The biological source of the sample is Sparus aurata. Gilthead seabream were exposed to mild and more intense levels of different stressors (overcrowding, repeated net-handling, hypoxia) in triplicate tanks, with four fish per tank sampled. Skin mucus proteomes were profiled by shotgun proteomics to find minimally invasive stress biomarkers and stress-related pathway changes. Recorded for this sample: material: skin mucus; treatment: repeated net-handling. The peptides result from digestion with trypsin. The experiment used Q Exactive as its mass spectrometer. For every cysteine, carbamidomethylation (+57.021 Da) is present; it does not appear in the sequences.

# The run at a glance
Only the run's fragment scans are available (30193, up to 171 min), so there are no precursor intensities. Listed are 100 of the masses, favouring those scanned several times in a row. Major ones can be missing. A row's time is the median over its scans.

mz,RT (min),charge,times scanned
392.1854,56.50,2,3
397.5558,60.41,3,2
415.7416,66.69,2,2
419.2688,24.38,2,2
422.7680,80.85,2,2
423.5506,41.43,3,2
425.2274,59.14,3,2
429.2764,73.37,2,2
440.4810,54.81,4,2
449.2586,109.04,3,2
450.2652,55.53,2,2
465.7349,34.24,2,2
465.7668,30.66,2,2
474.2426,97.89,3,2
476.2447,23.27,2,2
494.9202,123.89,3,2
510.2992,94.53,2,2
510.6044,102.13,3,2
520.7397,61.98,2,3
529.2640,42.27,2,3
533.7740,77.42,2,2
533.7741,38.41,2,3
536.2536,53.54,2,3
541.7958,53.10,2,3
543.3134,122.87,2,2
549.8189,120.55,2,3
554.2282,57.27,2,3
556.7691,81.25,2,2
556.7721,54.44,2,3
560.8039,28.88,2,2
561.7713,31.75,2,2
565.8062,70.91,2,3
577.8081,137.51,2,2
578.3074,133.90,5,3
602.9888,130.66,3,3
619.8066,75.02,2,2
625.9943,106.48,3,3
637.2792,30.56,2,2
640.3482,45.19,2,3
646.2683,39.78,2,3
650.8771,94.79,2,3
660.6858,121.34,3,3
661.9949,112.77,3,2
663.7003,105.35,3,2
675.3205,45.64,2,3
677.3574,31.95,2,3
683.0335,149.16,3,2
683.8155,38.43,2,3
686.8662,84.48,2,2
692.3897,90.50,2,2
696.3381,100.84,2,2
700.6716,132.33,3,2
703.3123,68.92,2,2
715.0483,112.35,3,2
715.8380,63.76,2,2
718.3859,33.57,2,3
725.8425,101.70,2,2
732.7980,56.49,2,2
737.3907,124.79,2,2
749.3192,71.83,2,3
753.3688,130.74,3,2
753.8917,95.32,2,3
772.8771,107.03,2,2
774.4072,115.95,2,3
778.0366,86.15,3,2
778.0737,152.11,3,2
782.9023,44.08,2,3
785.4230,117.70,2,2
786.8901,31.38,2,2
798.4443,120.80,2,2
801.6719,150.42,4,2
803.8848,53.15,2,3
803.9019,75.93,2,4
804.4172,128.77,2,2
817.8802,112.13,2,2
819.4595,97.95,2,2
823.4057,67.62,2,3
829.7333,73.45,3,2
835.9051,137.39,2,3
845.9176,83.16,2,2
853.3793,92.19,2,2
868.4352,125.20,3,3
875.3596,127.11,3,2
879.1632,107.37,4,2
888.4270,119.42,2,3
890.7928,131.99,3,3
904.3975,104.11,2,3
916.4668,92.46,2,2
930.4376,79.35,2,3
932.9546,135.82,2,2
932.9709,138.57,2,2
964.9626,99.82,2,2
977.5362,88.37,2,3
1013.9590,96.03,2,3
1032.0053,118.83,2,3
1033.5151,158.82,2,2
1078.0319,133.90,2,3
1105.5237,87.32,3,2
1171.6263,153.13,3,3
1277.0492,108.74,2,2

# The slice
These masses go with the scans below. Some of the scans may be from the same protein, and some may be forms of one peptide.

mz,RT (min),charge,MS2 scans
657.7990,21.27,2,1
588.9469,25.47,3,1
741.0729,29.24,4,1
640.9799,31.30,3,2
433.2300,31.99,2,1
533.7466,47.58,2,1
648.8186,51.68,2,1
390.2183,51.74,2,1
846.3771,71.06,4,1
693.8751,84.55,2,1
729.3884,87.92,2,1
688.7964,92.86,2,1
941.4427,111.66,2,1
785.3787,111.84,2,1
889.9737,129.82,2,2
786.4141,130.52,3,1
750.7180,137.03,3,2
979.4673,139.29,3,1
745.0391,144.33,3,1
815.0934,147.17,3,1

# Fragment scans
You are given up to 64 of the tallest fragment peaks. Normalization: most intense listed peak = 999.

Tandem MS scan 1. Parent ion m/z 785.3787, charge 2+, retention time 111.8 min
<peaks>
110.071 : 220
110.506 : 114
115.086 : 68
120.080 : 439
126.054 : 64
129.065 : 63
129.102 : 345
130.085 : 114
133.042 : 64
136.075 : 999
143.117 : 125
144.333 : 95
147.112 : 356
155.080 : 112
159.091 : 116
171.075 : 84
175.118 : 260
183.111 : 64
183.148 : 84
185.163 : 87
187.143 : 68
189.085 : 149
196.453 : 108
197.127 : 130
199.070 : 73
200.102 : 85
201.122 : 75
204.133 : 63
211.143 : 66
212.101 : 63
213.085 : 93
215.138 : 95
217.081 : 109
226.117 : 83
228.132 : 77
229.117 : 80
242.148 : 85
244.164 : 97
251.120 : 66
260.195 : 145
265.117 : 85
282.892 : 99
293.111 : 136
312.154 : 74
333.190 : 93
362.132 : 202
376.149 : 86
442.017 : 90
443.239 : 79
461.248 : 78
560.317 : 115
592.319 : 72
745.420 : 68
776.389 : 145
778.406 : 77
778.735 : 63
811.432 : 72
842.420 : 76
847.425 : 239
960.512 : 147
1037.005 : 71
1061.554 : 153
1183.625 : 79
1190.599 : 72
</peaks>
First choice: DTYETLATDVQWK
Match probability: 99%
Source protein: Uncharacterized protein (ppp4r1l, A0A671U3J2)
Annotated peaks: y1-H2O (129.10) | y1-NH3 (130.09) | imm(Y) (136.08) | y1 (147.11) | imm(W) (159.09) | a2 (189.09) | b2-H2O (199.07) | b2 (217.08) | y2 (333.19) | b3-H2O (362.13) | y3-H2O (443.24) | y3 (461.25) | y4 (560.32) | y6 (776.39) | y7 (847.43) | y8 (960.51) | y9 (1061.55) | y10 (1190.60)

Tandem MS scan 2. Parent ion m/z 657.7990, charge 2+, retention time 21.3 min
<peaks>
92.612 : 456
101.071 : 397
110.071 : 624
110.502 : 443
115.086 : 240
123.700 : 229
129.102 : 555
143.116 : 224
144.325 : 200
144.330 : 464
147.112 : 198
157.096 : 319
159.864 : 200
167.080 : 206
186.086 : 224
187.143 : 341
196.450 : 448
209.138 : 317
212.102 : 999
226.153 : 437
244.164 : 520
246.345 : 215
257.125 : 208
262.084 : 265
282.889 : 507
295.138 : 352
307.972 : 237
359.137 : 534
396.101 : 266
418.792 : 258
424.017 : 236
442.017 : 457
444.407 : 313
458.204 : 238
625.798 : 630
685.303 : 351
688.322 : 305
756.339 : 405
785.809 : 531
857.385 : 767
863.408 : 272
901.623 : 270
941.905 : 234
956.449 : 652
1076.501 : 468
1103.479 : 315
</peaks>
First choice: PNM(+15.99)VTAGHSCPK
Match probability: 99%
Source protein: Fructose-bisphosphate aldolase (ALDOA, A0A671VEZ0)
Annotated peaks: imm(H) (110.07) | y1-H2O (129.10) | y1 (147.11) | b2 (212.10) | y2-H2O (226.15) | y2 (244.16) | b3-CH4SO (295.14) | b3 (359.14) | b4 (458.20) | prec-CH4SO++ (625.80) | y6 (685.30) | y7 (756.34) | y8 (857.39) | y9 (956.45) | y10 (1103.48)

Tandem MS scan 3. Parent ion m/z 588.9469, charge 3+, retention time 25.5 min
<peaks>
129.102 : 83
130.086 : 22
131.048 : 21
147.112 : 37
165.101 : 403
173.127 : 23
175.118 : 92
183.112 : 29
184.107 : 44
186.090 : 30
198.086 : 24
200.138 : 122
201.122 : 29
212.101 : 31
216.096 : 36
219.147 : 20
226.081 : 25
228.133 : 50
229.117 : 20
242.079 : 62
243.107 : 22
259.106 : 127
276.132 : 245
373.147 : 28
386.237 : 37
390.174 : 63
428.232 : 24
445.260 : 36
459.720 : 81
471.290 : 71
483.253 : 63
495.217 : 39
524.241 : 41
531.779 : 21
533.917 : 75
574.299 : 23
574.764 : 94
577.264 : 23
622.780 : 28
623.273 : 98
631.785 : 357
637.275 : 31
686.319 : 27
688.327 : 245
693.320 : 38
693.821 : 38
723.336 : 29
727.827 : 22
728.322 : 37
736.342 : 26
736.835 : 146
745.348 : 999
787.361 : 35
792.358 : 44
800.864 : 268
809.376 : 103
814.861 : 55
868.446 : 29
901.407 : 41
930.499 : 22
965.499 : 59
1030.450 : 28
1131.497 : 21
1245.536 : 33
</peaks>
First choice: FQNINTENTEENRR
Match probability: 99%
Source protein: Fructose-bisphosphate aldolase (ALDOA, A0A671VEZ0)
Annotated peaks: y1 (175.12) | NT-H2O internal (198.09) | NI-CO internal (200.14) | NT internal (216.10) | NI internal (228.13) | QN internal (243.11) | b2-NH3 (259.11) | b2 (276.13) | b3-NH3 (373.15) | b3 (390.17) | y3-NH3 (428.23) | y3 (445.26) | y7++ (459.72) | y8++ (524.24) | y4 (574.30) | y9++ (574.76) | y10-H2O++ (622.78) | y10-NH3++ (623.27) | y10++ (631.79) | y5-NH3 (686.32) | y11++ (688.33) | y12-H2O++ (736.34) | y12-NH3++ (736.84) | y12++ (745.35) | y6-NH3 (787.36) | y13-NH3++ (800.86) | y13++ (809.38) | y7-NH3 (901.41) | y8-NH3 (1030.45) | y9-NH3 (1131.50) | y10-NH3 (1245.54)

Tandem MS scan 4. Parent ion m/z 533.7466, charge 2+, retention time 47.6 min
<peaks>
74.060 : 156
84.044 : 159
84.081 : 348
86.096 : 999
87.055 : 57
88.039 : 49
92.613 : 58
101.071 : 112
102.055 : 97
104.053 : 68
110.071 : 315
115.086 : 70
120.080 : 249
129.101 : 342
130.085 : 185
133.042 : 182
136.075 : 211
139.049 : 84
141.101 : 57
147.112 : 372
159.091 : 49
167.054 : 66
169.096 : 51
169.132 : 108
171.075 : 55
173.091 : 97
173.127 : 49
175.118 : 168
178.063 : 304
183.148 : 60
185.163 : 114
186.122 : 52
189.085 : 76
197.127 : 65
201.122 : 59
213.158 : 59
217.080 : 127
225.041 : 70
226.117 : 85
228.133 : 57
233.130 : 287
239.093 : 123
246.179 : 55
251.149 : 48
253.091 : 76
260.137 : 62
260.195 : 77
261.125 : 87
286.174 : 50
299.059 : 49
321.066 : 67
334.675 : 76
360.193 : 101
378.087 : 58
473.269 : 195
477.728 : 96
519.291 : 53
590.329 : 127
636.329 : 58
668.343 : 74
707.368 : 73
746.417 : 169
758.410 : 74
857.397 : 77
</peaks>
First choice: CCGVACLVK
Match probability: 99%
Source protein: WASP like actin nucleation promoting factor (WASL, A0A671Z227)
Annotated peaks: imm(K-NH3) (84.08) | imm(L/I) (86.10) | y1-H2O (129.10) | y1-NH3 (130.09) | a1 (133.04) | y1 (147.11) | GVA internal (228.13) | y2 (246.18) | b2 (321.07) | b3 (378.09) | y4 (519.29) | y5 (590.33) | y7 (746.42)

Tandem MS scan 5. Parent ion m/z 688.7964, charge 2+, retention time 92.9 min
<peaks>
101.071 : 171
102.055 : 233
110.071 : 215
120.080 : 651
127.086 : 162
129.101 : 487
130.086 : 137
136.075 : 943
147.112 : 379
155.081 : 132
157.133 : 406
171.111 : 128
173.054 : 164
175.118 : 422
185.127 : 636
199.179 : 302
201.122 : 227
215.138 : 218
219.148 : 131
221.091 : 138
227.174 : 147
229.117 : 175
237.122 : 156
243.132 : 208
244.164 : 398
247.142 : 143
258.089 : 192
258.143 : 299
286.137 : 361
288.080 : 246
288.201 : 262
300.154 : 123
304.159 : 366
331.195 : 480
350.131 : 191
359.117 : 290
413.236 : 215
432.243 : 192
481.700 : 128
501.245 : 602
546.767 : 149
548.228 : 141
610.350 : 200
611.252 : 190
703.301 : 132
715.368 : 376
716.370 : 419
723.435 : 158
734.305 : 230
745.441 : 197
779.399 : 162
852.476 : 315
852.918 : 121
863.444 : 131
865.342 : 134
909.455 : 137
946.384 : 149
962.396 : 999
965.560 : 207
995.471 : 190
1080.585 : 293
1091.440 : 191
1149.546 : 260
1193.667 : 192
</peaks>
First choice: DGIEPMWEDER
Match probability: 99%
Source protein: Eukaryotic translation initiation factor 4eb (EIF4E, A0A671WV84)
Annotated peaks: imm(E) (102.06) | b2 (173.05) | y1 (175.12) | a3 (258.14) | b3 (286.14) | GIE internal (300.15) | y2 (304.16) | y7++ (481.70) | y4 (548.23) | y5 (734.31) | y6 (865.34) | y7 (962.40) | y8 (1091.44)
Apparently also in the isolation window: LALDIEIATYKK, charge 2, m/z 689.40; its peaks: y1 (147.11) | b2 (185.13) | b4 (413.24) | y5 (610.35) | y6 (723.44) | y7 (852.48) | y8 (965.56) | y9 (1080.59) | y10 (1193.67)

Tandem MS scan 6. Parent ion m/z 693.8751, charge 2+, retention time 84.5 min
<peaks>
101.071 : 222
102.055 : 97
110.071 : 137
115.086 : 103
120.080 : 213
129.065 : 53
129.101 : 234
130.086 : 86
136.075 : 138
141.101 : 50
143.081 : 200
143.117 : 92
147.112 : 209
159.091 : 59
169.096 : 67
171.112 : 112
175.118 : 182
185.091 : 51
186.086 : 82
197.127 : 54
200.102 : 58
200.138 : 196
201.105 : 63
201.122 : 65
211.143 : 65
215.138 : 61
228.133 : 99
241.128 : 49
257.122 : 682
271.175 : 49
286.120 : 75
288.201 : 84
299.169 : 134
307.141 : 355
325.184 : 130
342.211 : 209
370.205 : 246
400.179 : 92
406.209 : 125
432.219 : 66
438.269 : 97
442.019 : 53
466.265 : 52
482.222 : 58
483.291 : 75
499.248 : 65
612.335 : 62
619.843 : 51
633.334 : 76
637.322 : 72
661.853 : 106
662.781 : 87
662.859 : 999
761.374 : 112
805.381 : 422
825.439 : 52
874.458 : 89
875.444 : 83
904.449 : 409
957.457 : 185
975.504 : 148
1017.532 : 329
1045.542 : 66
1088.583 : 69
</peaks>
First choice: AANILVGDNLVCK
Match probability: 99%
Source protein: Tyrosine-protein kinase (SRC, A0A671UFJ5)
Annotated peaks: a2 (115.09) | y1-H2O (129.10) | y1-NH3 (130.09) | b2 (143.08) | y1 (147.11) | b3 (257.12) | ANI internal (299.17) | y2 (307.14) | a4 (342.21) | b4 (370.21) | GDNL internal (400.18) | y3 (406.21) | b5-NH3 (466.27) | b5 (483.29) | y5 (633.33) | y7 (805.38) | y8 (904.45) | y9 (1017.53)

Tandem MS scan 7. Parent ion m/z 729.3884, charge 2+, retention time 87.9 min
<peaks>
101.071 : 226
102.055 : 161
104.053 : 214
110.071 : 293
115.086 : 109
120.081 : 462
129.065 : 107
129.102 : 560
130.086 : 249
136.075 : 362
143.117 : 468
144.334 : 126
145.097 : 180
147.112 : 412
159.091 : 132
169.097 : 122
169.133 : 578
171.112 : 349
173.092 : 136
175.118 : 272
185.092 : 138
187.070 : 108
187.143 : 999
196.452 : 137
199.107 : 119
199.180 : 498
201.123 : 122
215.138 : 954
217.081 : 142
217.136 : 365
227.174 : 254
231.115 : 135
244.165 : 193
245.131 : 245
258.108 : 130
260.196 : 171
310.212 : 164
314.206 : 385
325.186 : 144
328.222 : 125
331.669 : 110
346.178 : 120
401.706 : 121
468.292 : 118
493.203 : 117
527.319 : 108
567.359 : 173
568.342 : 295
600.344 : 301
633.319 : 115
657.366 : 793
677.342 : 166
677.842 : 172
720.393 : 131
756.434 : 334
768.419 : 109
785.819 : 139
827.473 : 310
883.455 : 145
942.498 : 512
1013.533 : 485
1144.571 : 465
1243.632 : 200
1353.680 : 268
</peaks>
First choice: TLVMADAVGPSLQR
Match probability: 90%
Source protein: Proline, glutamate and leucine rich protein 1 (pelp1, A0A671XEJ1)
Annotated peaks: imm(Q) (101.07) | imm(M) (104.05) | y1 (175.12) | a2 (187.14) | b2 (215.14) | ADA internal (258.11) | b3 (314.21) | AVGP internal (325.19) | y5 (600.34) | y6 (657.37) | y7 (756.43) | y8 (827.47) | y9 (942.50) | y10 (1013.53) | y11 (1144.57) | y12 (1243.63)
Apparently also in the isolation window: LMTAGGETAPMEIHLQTDAAK, charge 3, m/z 729.02; its peaks: y1 (147.11) | b2 (245.13) | b3 (346.18) | y6 (633.32) | y8 (883.46) | y12 (1353.68)

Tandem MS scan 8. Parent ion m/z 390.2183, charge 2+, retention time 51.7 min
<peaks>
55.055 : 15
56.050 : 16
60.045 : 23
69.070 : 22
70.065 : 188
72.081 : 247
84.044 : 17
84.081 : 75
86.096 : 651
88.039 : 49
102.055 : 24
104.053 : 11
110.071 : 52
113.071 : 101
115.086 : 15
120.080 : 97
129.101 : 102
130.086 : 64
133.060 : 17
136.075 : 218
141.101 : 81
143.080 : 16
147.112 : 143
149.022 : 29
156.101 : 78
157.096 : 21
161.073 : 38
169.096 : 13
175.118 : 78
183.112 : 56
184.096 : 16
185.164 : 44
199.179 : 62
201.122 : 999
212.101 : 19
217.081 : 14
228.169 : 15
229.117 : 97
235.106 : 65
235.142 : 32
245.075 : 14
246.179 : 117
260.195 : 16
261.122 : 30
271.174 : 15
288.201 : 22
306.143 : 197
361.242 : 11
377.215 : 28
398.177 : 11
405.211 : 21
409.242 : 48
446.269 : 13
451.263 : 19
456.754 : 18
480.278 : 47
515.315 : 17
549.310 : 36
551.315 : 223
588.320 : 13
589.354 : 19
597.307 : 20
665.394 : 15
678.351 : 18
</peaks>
First choice: DIAAYVK
Match probability: 98%
Source protein: Dynein light chain (dynll2b, A0A671WPX1)
Annotated peaks: imm(V) (72.08) | imm(K-NH3) (84.08) | imm(L/I) (86.10) | a1 (88.04) | AA-CO internal (115.09) | y1-H2O (129.10) | y1-NH3 (130.09) | imm(Y) (136.08) | AA internal (143.08) | y1 (147.11) | a2 (201.12) | y2-H2O (228.17) | b2 (229.12) | AY internal (235.11) | y2 (246.18) | AAY internal (306.14) | AAYV internal (405.21) | y3 (409.24) | y4 (480.28) | y5 (551.32)

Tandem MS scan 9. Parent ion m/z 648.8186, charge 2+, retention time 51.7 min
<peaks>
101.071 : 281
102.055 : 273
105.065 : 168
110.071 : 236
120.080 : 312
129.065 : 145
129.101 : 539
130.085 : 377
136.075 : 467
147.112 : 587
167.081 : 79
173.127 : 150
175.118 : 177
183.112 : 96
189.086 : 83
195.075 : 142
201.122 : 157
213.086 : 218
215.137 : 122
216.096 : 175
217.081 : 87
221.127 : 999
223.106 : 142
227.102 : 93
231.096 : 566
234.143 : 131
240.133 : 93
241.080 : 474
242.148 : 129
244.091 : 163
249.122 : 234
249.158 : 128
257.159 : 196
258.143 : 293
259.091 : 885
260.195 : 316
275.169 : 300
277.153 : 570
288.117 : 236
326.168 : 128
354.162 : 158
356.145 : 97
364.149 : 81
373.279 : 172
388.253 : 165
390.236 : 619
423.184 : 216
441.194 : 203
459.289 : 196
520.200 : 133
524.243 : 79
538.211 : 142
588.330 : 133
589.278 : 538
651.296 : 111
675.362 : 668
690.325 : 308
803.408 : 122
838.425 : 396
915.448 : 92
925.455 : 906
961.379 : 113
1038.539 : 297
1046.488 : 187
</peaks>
First choice: EEISYSEAIQK
Match probability: 99%
Source protein: Sulfotransferase (SULT1C4, A0A671YMK0)
Annotated peaks: imm(Q) (101.07) | a1 (102.06) | y1-H2O (129.10) | y1-NH3 (130.09) | imm(Y) (136.08) | y1 (147.11) | IS-CO internal (173.13) | IS-H2O internal (183.11) | SE-CO internal (189.09) | IS internal (201.12) | SE internal (217.08) | a2 (231.10) | b2-H2O (241.08) | IQ internal (242.15) | y2-H2O (257.16) | y2-NH3 (258.14) | b2 (259.09) | y2 (275.17) | SEA internal (288.12) | b3-H2O (354.16) | y3 (388.25) | b4-H2O (441.19) | y4 (459.29) | y5 (588.33) | y6 (675.36) | y7 (838.43) | y8 (925.46) | y9 (1038.54)

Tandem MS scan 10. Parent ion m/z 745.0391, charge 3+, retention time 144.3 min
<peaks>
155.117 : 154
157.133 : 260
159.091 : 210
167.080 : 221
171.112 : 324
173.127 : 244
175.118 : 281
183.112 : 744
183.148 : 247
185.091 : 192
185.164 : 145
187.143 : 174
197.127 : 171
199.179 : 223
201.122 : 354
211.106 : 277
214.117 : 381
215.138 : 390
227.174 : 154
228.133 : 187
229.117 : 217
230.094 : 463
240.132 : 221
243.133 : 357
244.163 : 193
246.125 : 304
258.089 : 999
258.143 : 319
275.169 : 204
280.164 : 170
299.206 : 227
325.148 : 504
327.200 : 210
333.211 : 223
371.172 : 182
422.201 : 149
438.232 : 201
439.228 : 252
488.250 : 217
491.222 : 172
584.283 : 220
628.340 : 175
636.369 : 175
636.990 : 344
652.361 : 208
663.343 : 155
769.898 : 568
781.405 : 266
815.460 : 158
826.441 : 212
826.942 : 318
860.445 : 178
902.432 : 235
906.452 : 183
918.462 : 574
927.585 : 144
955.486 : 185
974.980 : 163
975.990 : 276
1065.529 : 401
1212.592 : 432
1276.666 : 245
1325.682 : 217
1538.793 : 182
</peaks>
First choice: (-17.03)-QVNPCIGGVIFFHETLYQK
Match probability: 99%
Source protein: Fructose-bisphosphate aldolase (ALDOA, A0A671VEZ0)
Annotated peaks: a2 (183.11) | b2 (211.11) | GGV internal (214.12) | IGG internal (228.13) | y2-NH3 (258.14) | y2 (275.17) | b3 (325.15) | IGGV internal (327.20) | PCI internal (371.17) | b4 (422.20) | y3 (438.23) | PCIGGV internal (584.28) | y16+++ (636.99) | y5 (652.36) | y10++ (663.34) | y13++ (769.90) | y6 (781.41) | y14++ (826.44) | y14++ isotope (826.94) | y15++ (906.45) | y7 (918.46) | y8 (1065.53) | y9 (1212.59) | y10 (1325.68) | y13 (1538.79)

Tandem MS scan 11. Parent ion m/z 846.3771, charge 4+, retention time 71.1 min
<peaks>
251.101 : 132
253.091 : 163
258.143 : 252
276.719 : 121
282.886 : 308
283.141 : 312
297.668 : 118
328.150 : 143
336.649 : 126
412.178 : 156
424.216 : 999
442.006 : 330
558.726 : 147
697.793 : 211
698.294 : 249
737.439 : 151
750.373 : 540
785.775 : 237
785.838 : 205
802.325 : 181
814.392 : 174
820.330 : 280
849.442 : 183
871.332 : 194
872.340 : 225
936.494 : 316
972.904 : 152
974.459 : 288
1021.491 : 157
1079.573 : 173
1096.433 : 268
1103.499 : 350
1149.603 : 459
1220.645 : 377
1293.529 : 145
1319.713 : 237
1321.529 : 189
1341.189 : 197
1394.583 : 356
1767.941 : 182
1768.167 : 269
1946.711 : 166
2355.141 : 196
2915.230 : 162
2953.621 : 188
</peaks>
First choice: EFHHGPDPTDSTPGQEETGGDVASSPPGSSFQK
Match probability: 60%
Source protein: Endoplasmic reticulum protein 44 (ERP44, A0A671UG09), if the peptide is right
Annotated peaks: y2-NH3 (258.14) | PGQE internal (412.18) | y8++ (424.22) | y7 (750.37) | b7-H2O (802.33) | b7 (820.33) | b18-H2O++ (972.90) | y10 (1021.49) | b21++ (1096.43) | b12 (1321.53)
Apparently also in the isolation window: GGVSAVAGGVSTVGSTVASK, charge 2, m/z 845.95; its peaks: y10 (936.49) | y13 (1149.60) | y14 (1220.65) | y15 (1319.71)

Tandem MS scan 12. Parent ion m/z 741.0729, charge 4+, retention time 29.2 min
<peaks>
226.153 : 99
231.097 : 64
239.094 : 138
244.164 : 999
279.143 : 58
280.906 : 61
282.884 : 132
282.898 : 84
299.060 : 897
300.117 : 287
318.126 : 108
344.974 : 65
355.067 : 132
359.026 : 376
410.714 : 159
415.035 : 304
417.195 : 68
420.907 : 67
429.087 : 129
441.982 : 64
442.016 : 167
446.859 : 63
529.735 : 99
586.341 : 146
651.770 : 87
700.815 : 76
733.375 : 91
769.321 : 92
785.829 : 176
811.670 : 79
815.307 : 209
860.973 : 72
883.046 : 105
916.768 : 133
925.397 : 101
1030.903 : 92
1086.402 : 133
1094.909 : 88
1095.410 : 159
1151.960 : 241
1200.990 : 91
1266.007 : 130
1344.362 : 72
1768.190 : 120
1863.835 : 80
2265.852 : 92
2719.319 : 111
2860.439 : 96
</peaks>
First choice: STEVIENQENKEEEDEPGDNCRDPK
Match probability: 90%
Source protein: Uncharacterized protein (ppp4r1l, A0A671U3J2)
Annotated peaks: y2-H2O (226.15) | y2 (244.16) | b3-H2O (300.12) | b3 (318.13) | b4 (417.20) | y9++ (529.74) | y11++ (651.77) | y19++ (1151.96)

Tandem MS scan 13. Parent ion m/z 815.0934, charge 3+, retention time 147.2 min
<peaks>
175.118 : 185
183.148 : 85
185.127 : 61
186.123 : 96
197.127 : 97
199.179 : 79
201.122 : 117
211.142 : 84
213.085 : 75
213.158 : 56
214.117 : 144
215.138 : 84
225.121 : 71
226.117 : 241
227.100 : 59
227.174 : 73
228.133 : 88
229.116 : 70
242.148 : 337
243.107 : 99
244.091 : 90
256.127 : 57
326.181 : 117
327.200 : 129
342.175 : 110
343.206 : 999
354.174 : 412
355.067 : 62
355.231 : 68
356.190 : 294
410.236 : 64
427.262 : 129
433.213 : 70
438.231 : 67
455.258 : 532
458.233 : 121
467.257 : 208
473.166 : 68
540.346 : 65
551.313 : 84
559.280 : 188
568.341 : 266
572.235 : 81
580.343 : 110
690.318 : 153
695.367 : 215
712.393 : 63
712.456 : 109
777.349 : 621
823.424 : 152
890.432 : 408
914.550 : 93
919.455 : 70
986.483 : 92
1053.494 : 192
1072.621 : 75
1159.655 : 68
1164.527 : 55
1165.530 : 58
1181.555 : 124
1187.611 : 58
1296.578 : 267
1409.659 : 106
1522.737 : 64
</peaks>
First choice: IQNVIPQQLLDQYLSMTDPAR
Match probability: 50%
Could also be: LQNVIPQQLLDQYLSMTDPAR - 50%
The I/L forms fit the peaks equally well.
Source protein: Uncharacterized protein (ppp4r1l, A0A671U3J2)
Annotated peaks (top candidate): y1 (175.12) | IP-CO internal (183.15) | NV-CO internal (186.12) | LL-CO internal (199.18) | LS internal (201.12) | IP internal (211.14) | DP internal (213.09) | VI internal (213.16) | NV internal (214.12) | b2-NH3 (225.12) | PQ internal (226.12) | LL internal (227.17) | LD internal (229.12) | b2 (242.15) | QN internal (243.11) | DQ internal (244.09) | y3-NH3 (326.18) | NVI internal (327.20) | QNV internal (342.18) | y3 (343.21) | PQQ internal (354.17) | QLL internal (355.23) | b3 (356.19) | a4 (427.26) | b4-NH3 (438.23) | b4 (455.26) | y4 (458.23) | IPQQ internal (467.26) | a5 (540.35) | b5-NH3 (551.31) | y5 (559.28) | b5 (568.34) | PQQLL internal (580.34) | y6 (690.32) | PQQLLD internal (695.37) | y7 (777.35) | y8 (890.43) | y17-NH3++ (986.48) | y9 (1053.49) | y10-NH3 (1164.53) | y10-NH3 isotope (1165.53) | y10 (1181.56) | y11 (1296.58) | y12 (1409.66) | y13 (1522.74)
Apparently also in the isolation window: ALPDMEVVGLNFSSATTPELLLK, charge 3, m/z 815.77; its peaks: b2 (185.13) | y6 (712.46) | y8 (914.55) | y10 (1072.62) | y11 (1159.66)

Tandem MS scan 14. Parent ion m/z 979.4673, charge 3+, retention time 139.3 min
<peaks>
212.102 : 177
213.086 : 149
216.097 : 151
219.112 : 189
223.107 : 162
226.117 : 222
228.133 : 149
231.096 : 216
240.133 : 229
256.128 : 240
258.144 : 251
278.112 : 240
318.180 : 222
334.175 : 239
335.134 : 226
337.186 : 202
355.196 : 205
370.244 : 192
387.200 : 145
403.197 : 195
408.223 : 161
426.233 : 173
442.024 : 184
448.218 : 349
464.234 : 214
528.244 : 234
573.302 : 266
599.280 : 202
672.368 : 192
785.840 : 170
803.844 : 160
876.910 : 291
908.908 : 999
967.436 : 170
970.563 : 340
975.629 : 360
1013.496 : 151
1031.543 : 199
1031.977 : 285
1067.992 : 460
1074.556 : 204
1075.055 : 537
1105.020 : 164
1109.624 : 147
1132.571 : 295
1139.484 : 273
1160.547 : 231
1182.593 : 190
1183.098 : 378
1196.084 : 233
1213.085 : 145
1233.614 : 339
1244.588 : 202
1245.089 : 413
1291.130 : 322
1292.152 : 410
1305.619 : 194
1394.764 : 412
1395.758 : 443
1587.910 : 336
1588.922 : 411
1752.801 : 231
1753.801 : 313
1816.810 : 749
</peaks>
First choice: unassigned

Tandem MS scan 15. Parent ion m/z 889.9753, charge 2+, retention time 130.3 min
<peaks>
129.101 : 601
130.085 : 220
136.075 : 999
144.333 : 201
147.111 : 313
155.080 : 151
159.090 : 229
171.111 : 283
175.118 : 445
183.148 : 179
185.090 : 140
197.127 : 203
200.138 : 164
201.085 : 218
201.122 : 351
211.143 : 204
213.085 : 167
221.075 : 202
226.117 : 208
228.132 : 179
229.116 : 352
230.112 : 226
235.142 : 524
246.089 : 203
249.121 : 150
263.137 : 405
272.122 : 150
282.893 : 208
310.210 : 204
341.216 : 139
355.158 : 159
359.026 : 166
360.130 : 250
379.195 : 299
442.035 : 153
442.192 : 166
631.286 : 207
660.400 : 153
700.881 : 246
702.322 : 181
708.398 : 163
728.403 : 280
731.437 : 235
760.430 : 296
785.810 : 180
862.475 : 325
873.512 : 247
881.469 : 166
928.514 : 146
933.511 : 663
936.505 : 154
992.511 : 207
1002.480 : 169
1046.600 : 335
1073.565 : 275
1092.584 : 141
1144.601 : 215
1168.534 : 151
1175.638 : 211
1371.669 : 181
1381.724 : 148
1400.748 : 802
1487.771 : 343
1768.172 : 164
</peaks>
First choice: KYSPQEIAMATVTALR
Match probability: 99%
Source protein: Fructose-bisphosphate aldolase (ALDOA, A0A671VEZ0)
Annotated peaks: imm(Y) (136.08) | y1 (175.12) | PQE internal (355.16) | b3 (379.20) | SPQE internal (442.19) | y6 (660.40) | y13++ (700.88) | y7 (731.44) | y8 (862.48) | y9 (933.51) | y10 (1046.60) | y11 (1175.64) | y13 (1400.75) | y14 (1487.77)
Apparently also in the isolation window: VYAEAETQESADDLAHEVSLAVYR, charge 3, m/z 889.42; its peaks: b2 (263.14) | y6 (708.40) | y8 (936.51) | y9 (1073.57) | y10 (1144.60)

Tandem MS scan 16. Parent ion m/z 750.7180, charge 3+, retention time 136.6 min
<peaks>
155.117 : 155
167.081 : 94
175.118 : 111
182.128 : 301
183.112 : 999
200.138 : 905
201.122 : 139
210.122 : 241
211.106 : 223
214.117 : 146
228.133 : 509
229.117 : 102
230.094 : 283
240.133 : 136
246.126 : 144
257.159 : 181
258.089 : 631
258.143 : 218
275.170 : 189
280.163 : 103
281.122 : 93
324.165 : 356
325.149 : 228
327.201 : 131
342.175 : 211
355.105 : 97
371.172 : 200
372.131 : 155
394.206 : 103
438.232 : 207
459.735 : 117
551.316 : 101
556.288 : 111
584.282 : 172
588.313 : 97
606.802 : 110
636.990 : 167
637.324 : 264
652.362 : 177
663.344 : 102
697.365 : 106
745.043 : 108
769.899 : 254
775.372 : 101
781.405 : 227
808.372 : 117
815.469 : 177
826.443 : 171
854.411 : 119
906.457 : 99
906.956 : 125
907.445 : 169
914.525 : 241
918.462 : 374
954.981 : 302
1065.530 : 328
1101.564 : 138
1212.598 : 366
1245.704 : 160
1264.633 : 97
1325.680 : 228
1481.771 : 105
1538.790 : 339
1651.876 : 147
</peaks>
Against scan 10, the neutral mass is about 17.04 Da heavier. Shared peaks include that scan's y9, y10, y10++, y13, y13++, y14++, y15++ and y16+++.
First choice: QVNPCIGGVIFFHETLYQK
Match probability: 99%
Source protein: Fructose-bisphosphate aldolase (ALDOA, A0A671VEZ0)
Annotated peaks: a2 (200.14) | b2-H2O (210.12) | b2-NH3 (211.11) | VN internal (214.12) | b2 (228.13) | PC-CO internal (230.09) | y2-H2O (257.16) | PC internal (258.09) | y2-NH3 (258.14) | y2 (275.17) | b3-H2O (324.17) | b3-NH3 (325.15) | IGGV internal (327.20) | b3 (342.18) | PCI internal (371.17) | NPC internal (372.13) | y3 (438.23) | y7++ (459.74) | y4 (551.32) | PCIGGV internal (584.28) | y9++ (606.80) | y16+++ (636.99) | y16+++ isotope (637.32) | y5 (652.36) | y10++ (663.34) | prec-NH3+++ (745.04) | y13++ (769.90) | y6 (781.41) | b8-H2O (808.37) | y14++ (826.44) | y15++ (906.46) | b16++ (906.96) | b9-H2O (907.45) | y7 (918.46) | y16++ (954.98) | y8 (1065.53) | y9 (1212.60) | y10 (1325.68) | y12 (1481.77) | y13 (1538.79) | y14 (1651.88)

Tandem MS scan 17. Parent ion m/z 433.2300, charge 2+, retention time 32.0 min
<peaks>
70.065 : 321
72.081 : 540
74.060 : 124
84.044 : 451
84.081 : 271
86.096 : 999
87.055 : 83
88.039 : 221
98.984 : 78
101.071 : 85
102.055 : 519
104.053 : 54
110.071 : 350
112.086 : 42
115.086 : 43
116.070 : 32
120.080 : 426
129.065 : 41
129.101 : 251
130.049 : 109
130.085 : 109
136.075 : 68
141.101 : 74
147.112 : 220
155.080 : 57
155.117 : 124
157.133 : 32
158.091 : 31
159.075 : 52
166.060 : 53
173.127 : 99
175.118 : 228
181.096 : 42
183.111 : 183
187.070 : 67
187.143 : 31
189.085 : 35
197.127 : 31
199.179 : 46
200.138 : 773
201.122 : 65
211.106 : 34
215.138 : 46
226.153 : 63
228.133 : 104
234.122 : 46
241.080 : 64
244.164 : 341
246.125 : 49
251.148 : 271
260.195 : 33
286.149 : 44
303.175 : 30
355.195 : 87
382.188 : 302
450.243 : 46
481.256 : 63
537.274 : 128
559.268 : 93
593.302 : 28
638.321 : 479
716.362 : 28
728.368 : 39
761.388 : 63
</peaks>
First choice: NITSFQR
Match probability: 80%
Source protein: Trifunctional enzyme subunit alpha, mitochondrial (HADHA, A0A671Z208), if the peptide is right
Annotated peaks: imm(T) (74.06) | imm(Q-NH3) (84.04) | imm(L/I) (86.10) | a1 (87.06) | imm(Q) (101.07) | imm(R-NH3) (112.09) | imm(F) (120.08) | y1-NH3 (158.09) | y1 (175.12) | a2 (200.14) | b2-NH3 (211.11) | b2 (228.13) | y2-NH3 (286.15) | y2 (303.18) | y3 (450.24) | y4 (537.27) | y5 (638.32)

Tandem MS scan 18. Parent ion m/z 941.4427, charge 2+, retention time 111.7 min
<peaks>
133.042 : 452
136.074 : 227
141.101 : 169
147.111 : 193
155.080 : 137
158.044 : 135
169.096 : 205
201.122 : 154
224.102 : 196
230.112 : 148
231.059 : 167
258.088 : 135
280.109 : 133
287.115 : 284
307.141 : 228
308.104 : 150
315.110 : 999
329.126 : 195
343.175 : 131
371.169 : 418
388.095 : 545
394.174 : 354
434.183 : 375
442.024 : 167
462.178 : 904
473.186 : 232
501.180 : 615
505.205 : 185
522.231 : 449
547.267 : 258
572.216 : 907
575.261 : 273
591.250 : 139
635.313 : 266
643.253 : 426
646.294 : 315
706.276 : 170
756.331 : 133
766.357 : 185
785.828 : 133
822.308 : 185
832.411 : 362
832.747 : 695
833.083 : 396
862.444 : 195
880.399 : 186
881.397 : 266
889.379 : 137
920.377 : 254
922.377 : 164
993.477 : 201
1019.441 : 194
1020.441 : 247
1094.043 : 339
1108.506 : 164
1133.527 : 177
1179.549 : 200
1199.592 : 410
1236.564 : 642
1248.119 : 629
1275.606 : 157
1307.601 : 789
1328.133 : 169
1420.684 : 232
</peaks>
First choice: PGCFIAGADINMIQSCK
Match probability: 99%
Source protein: Trifunctional enzyme subunit alpha, mitochondrial (HADHA, A0A671Z208)
Annotated peaks: imm(C(cam)) (133.04) | y1 (147.11) | b2 (155.08) | a3 (287.12) | y2 (307.14) | b3 (315.11) | y3 (394.17) | a4 (434.18) | b4 (462.18) | y4-NH3 (505.21) | y4 (522.23) | a5 (547.27) | b5 (575.26) | y5 (635.31) | b6 (646.29) | y6 (766.36) | y7 (880.40) | b9 (889.38) | y8 (993.48) | y9 (1108.51) | y10 (1179.55) | y11 (1236.56) | y12 (1307.60) | y13 (1420.68)

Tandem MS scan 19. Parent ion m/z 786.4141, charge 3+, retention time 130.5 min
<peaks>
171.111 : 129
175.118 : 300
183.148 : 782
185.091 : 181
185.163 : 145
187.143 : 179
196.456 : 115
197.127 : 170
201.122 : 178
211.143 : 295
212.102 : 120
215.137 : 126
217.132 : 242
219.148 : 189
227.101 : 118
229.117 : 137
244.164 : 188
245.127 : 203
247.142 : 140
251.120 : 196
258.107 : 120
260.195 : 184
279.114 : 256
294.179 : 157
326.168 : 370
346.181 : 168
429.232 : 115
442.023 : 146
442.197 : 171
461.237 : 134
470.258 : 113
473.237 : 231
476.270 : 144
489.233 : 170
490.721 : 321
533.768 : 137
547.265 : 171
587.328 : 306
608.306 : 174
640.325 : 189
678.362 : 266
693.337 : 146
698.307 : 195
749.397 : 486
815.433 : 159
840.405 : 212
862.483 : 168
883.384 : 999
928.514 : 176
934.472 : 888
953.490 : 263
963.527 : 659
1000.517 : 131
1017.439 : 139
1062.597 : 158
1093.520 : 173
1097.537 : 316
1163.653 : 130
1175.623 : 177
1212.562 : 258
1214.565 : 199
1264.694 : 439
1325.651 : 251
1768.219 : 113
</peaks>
First choice: MQMHGIGQPITTVTLATTTLDK
Match probability: 99%
Source protein: GA-binding protein alpha chain (GABPA, A0A671W0L3)
Annotated peaks: b8++ (442.20) | y4 (476.27) | b9++ (490.72) | b10++ (547.27) | y6 (678.36) | b6 (698.31) | y7 (749.40) | y8 (862.48) | b8 (883.38) | y9 (963.53) | y10 (1062.60) | b10 (1093.52) | b21-NH3++ (1097.54) | y11 (1163.65) | y12 (1264.69)
Apparently also in the isolation window: FPIDYPYSPPAFR, charge 2, m/z 785.39; its peaks: y1 (175.12) | b2 (245.13) | b4 (473.24) | y5 (587.33) | y8 (934.47) | y10 (1212.56) | y11 (1325.65)

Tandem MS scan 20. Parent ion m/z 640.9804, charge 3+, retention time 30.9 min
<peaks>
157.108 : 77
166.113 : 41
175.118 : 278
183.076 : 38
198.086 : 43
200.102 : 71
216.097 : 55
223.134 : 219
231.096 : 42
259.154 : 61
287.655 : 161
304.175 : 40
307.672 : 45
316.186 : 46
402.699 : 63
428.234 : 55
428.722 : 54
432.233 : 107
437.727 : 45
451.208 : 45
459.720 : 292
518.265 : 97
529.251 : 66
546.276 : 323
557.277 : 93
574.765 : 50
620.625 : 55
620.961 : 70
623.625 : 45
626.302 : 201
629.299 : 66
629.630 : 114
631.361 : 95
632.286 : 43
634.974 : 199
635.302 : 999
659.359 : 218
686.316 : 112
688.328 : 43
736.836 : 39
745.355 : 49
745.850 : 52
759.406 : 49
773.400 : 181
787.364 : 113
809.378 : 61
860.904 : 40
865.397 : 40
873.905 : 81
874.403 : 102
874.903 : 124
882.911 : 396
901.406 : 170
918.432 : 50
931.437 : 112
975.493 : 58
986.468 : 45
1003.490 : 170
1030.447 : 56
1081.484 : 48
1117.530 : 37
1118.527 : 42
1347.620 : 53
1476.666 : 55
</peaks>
Compared with scan 3, the neutral mass is about 156.10 Da heavier. Shared peaks include scan 3's y1, y7++, y9++, y11++, y12++ and y13++. Moved by the same mass: that scan's b2 to 432.23 (b3 here), b3 to 546.28 (b4 here).
First choice: RFQNINTENTEENRR
Match probability: 99%
Source protein: Fructose-bisphosphate aldolase (ALDOA, A0A671VEZ0)
Annotated peaks: y1-H2O (157.11) | y2++ (166.11) | y1 (175.12) | NT-H2O internal (198.09) | NT internal (216.10) | y3++ (223.13) | TE internal (231.10) | y4++ (287.66) | b2 (304.18) | y6++ (402.70) | y3-NH3 (428.23) | b7-H2O++ (428.72) | b3 (432.23) | b7++ (437.73) | y7-NH3++ (451.21) | y7++ (459.72) | b4-NH3 (529.25) | b4 (546.28) | y4-NH3 (557.28) | y9++ (574.77) | a5 (631.36) | prec-H2O+++ (634.97) | prec-NH3+++ (635.30) | b5 (659.36) | y5-NH3 (686.32) | y11++ (688.33) | y12-NH3++ (736.84) | y12++ (745.36) | y12++ isotope (745.85) | b6 (773.40) | y6-NH3 (787.36) | y13++ (809.38) | b14-NH3++ (865.40) | b14++ (873.91) | y14-NH3++ (874.40) | y14-NH3++ isotope (874.90) | y14++ (882.91) | y7-NH3 (901.41) | y7 (918.43) | a8 (975.49) | b8-NH3 (986.47) | b8 (1003.49) | y8-NH3 (1030.45) | b9 (1117.53) | b9 isotope (1118.53) | b11 (1347.62) | b12 (1476.67)

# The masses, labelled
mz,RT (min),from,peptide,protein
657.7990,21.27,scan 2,PNM(+15.99)VTAGHSCPK,ALDOA
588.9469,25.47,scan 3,FQNINTENTEENRR,ALDOA
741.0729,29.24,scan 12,STEVIENQENKEEEDEPGDNCRDPK,ppp4r1l
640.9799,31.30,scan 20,RFQNINTENTEENRR,ALDOA
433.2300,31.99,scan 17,NITSFQR (uncertain),"HADHA, if the peptide is right"
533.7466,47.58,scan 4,CCGVACLVK,WASL
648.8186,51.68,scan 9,EEISYSEAIQK,SULT1C4
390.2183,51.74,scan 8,DIAAYVK,dynll2b
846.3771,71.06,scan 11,EFHHGPDPTDSTPGQEETGGDVASSPPGSSFQK (uncertain),"ERP44, if the peptide is right"
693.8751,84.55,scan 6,AANILVGDNLVCK,SRC
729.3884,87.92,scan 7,TLVMADAVGPSLQR,pelp1
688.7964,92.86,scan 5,DGIEPMWEDER,EIF4E
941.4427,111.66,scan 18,PGCFIAGADINMIQSCK,HADHA
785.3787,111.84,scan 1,DTYETLATDVQWK,ppp4r1l
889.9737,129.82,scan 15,KYSPQEIAMATVTALR,ALDOA
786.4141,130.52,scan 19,MQMHGIGQPITTVTLATTTLDK,GABPA
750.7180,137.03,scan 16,QVNPCIGGVIFFHETLYQK,ALDOA
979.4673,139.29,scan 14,no label,-
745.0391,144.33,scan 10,(-17.03)-QVNPCIGGVIFFHETLYQK,ALDOA
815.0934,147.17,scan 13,IQNVIPQQLLDQYLSMTDPAR (I or L uncertain),ppp4r1l

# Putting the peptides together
- Scans 1, 12 and 13: 3 peptides of Uncharacterized protein (ppp4r1l, A0A671U3J2). These scans cover residues 483-507, 683-703 and 736-748 of its 1014 residues.
- Scans 2, 3, 10, 15, 16 and 20: 5 peptides of Fructose-bisphosphate aldolase (ALDOA, A0A671VEZ0). These scans cover residues 43-57, 69-87 and 231-258 of its 364 residues.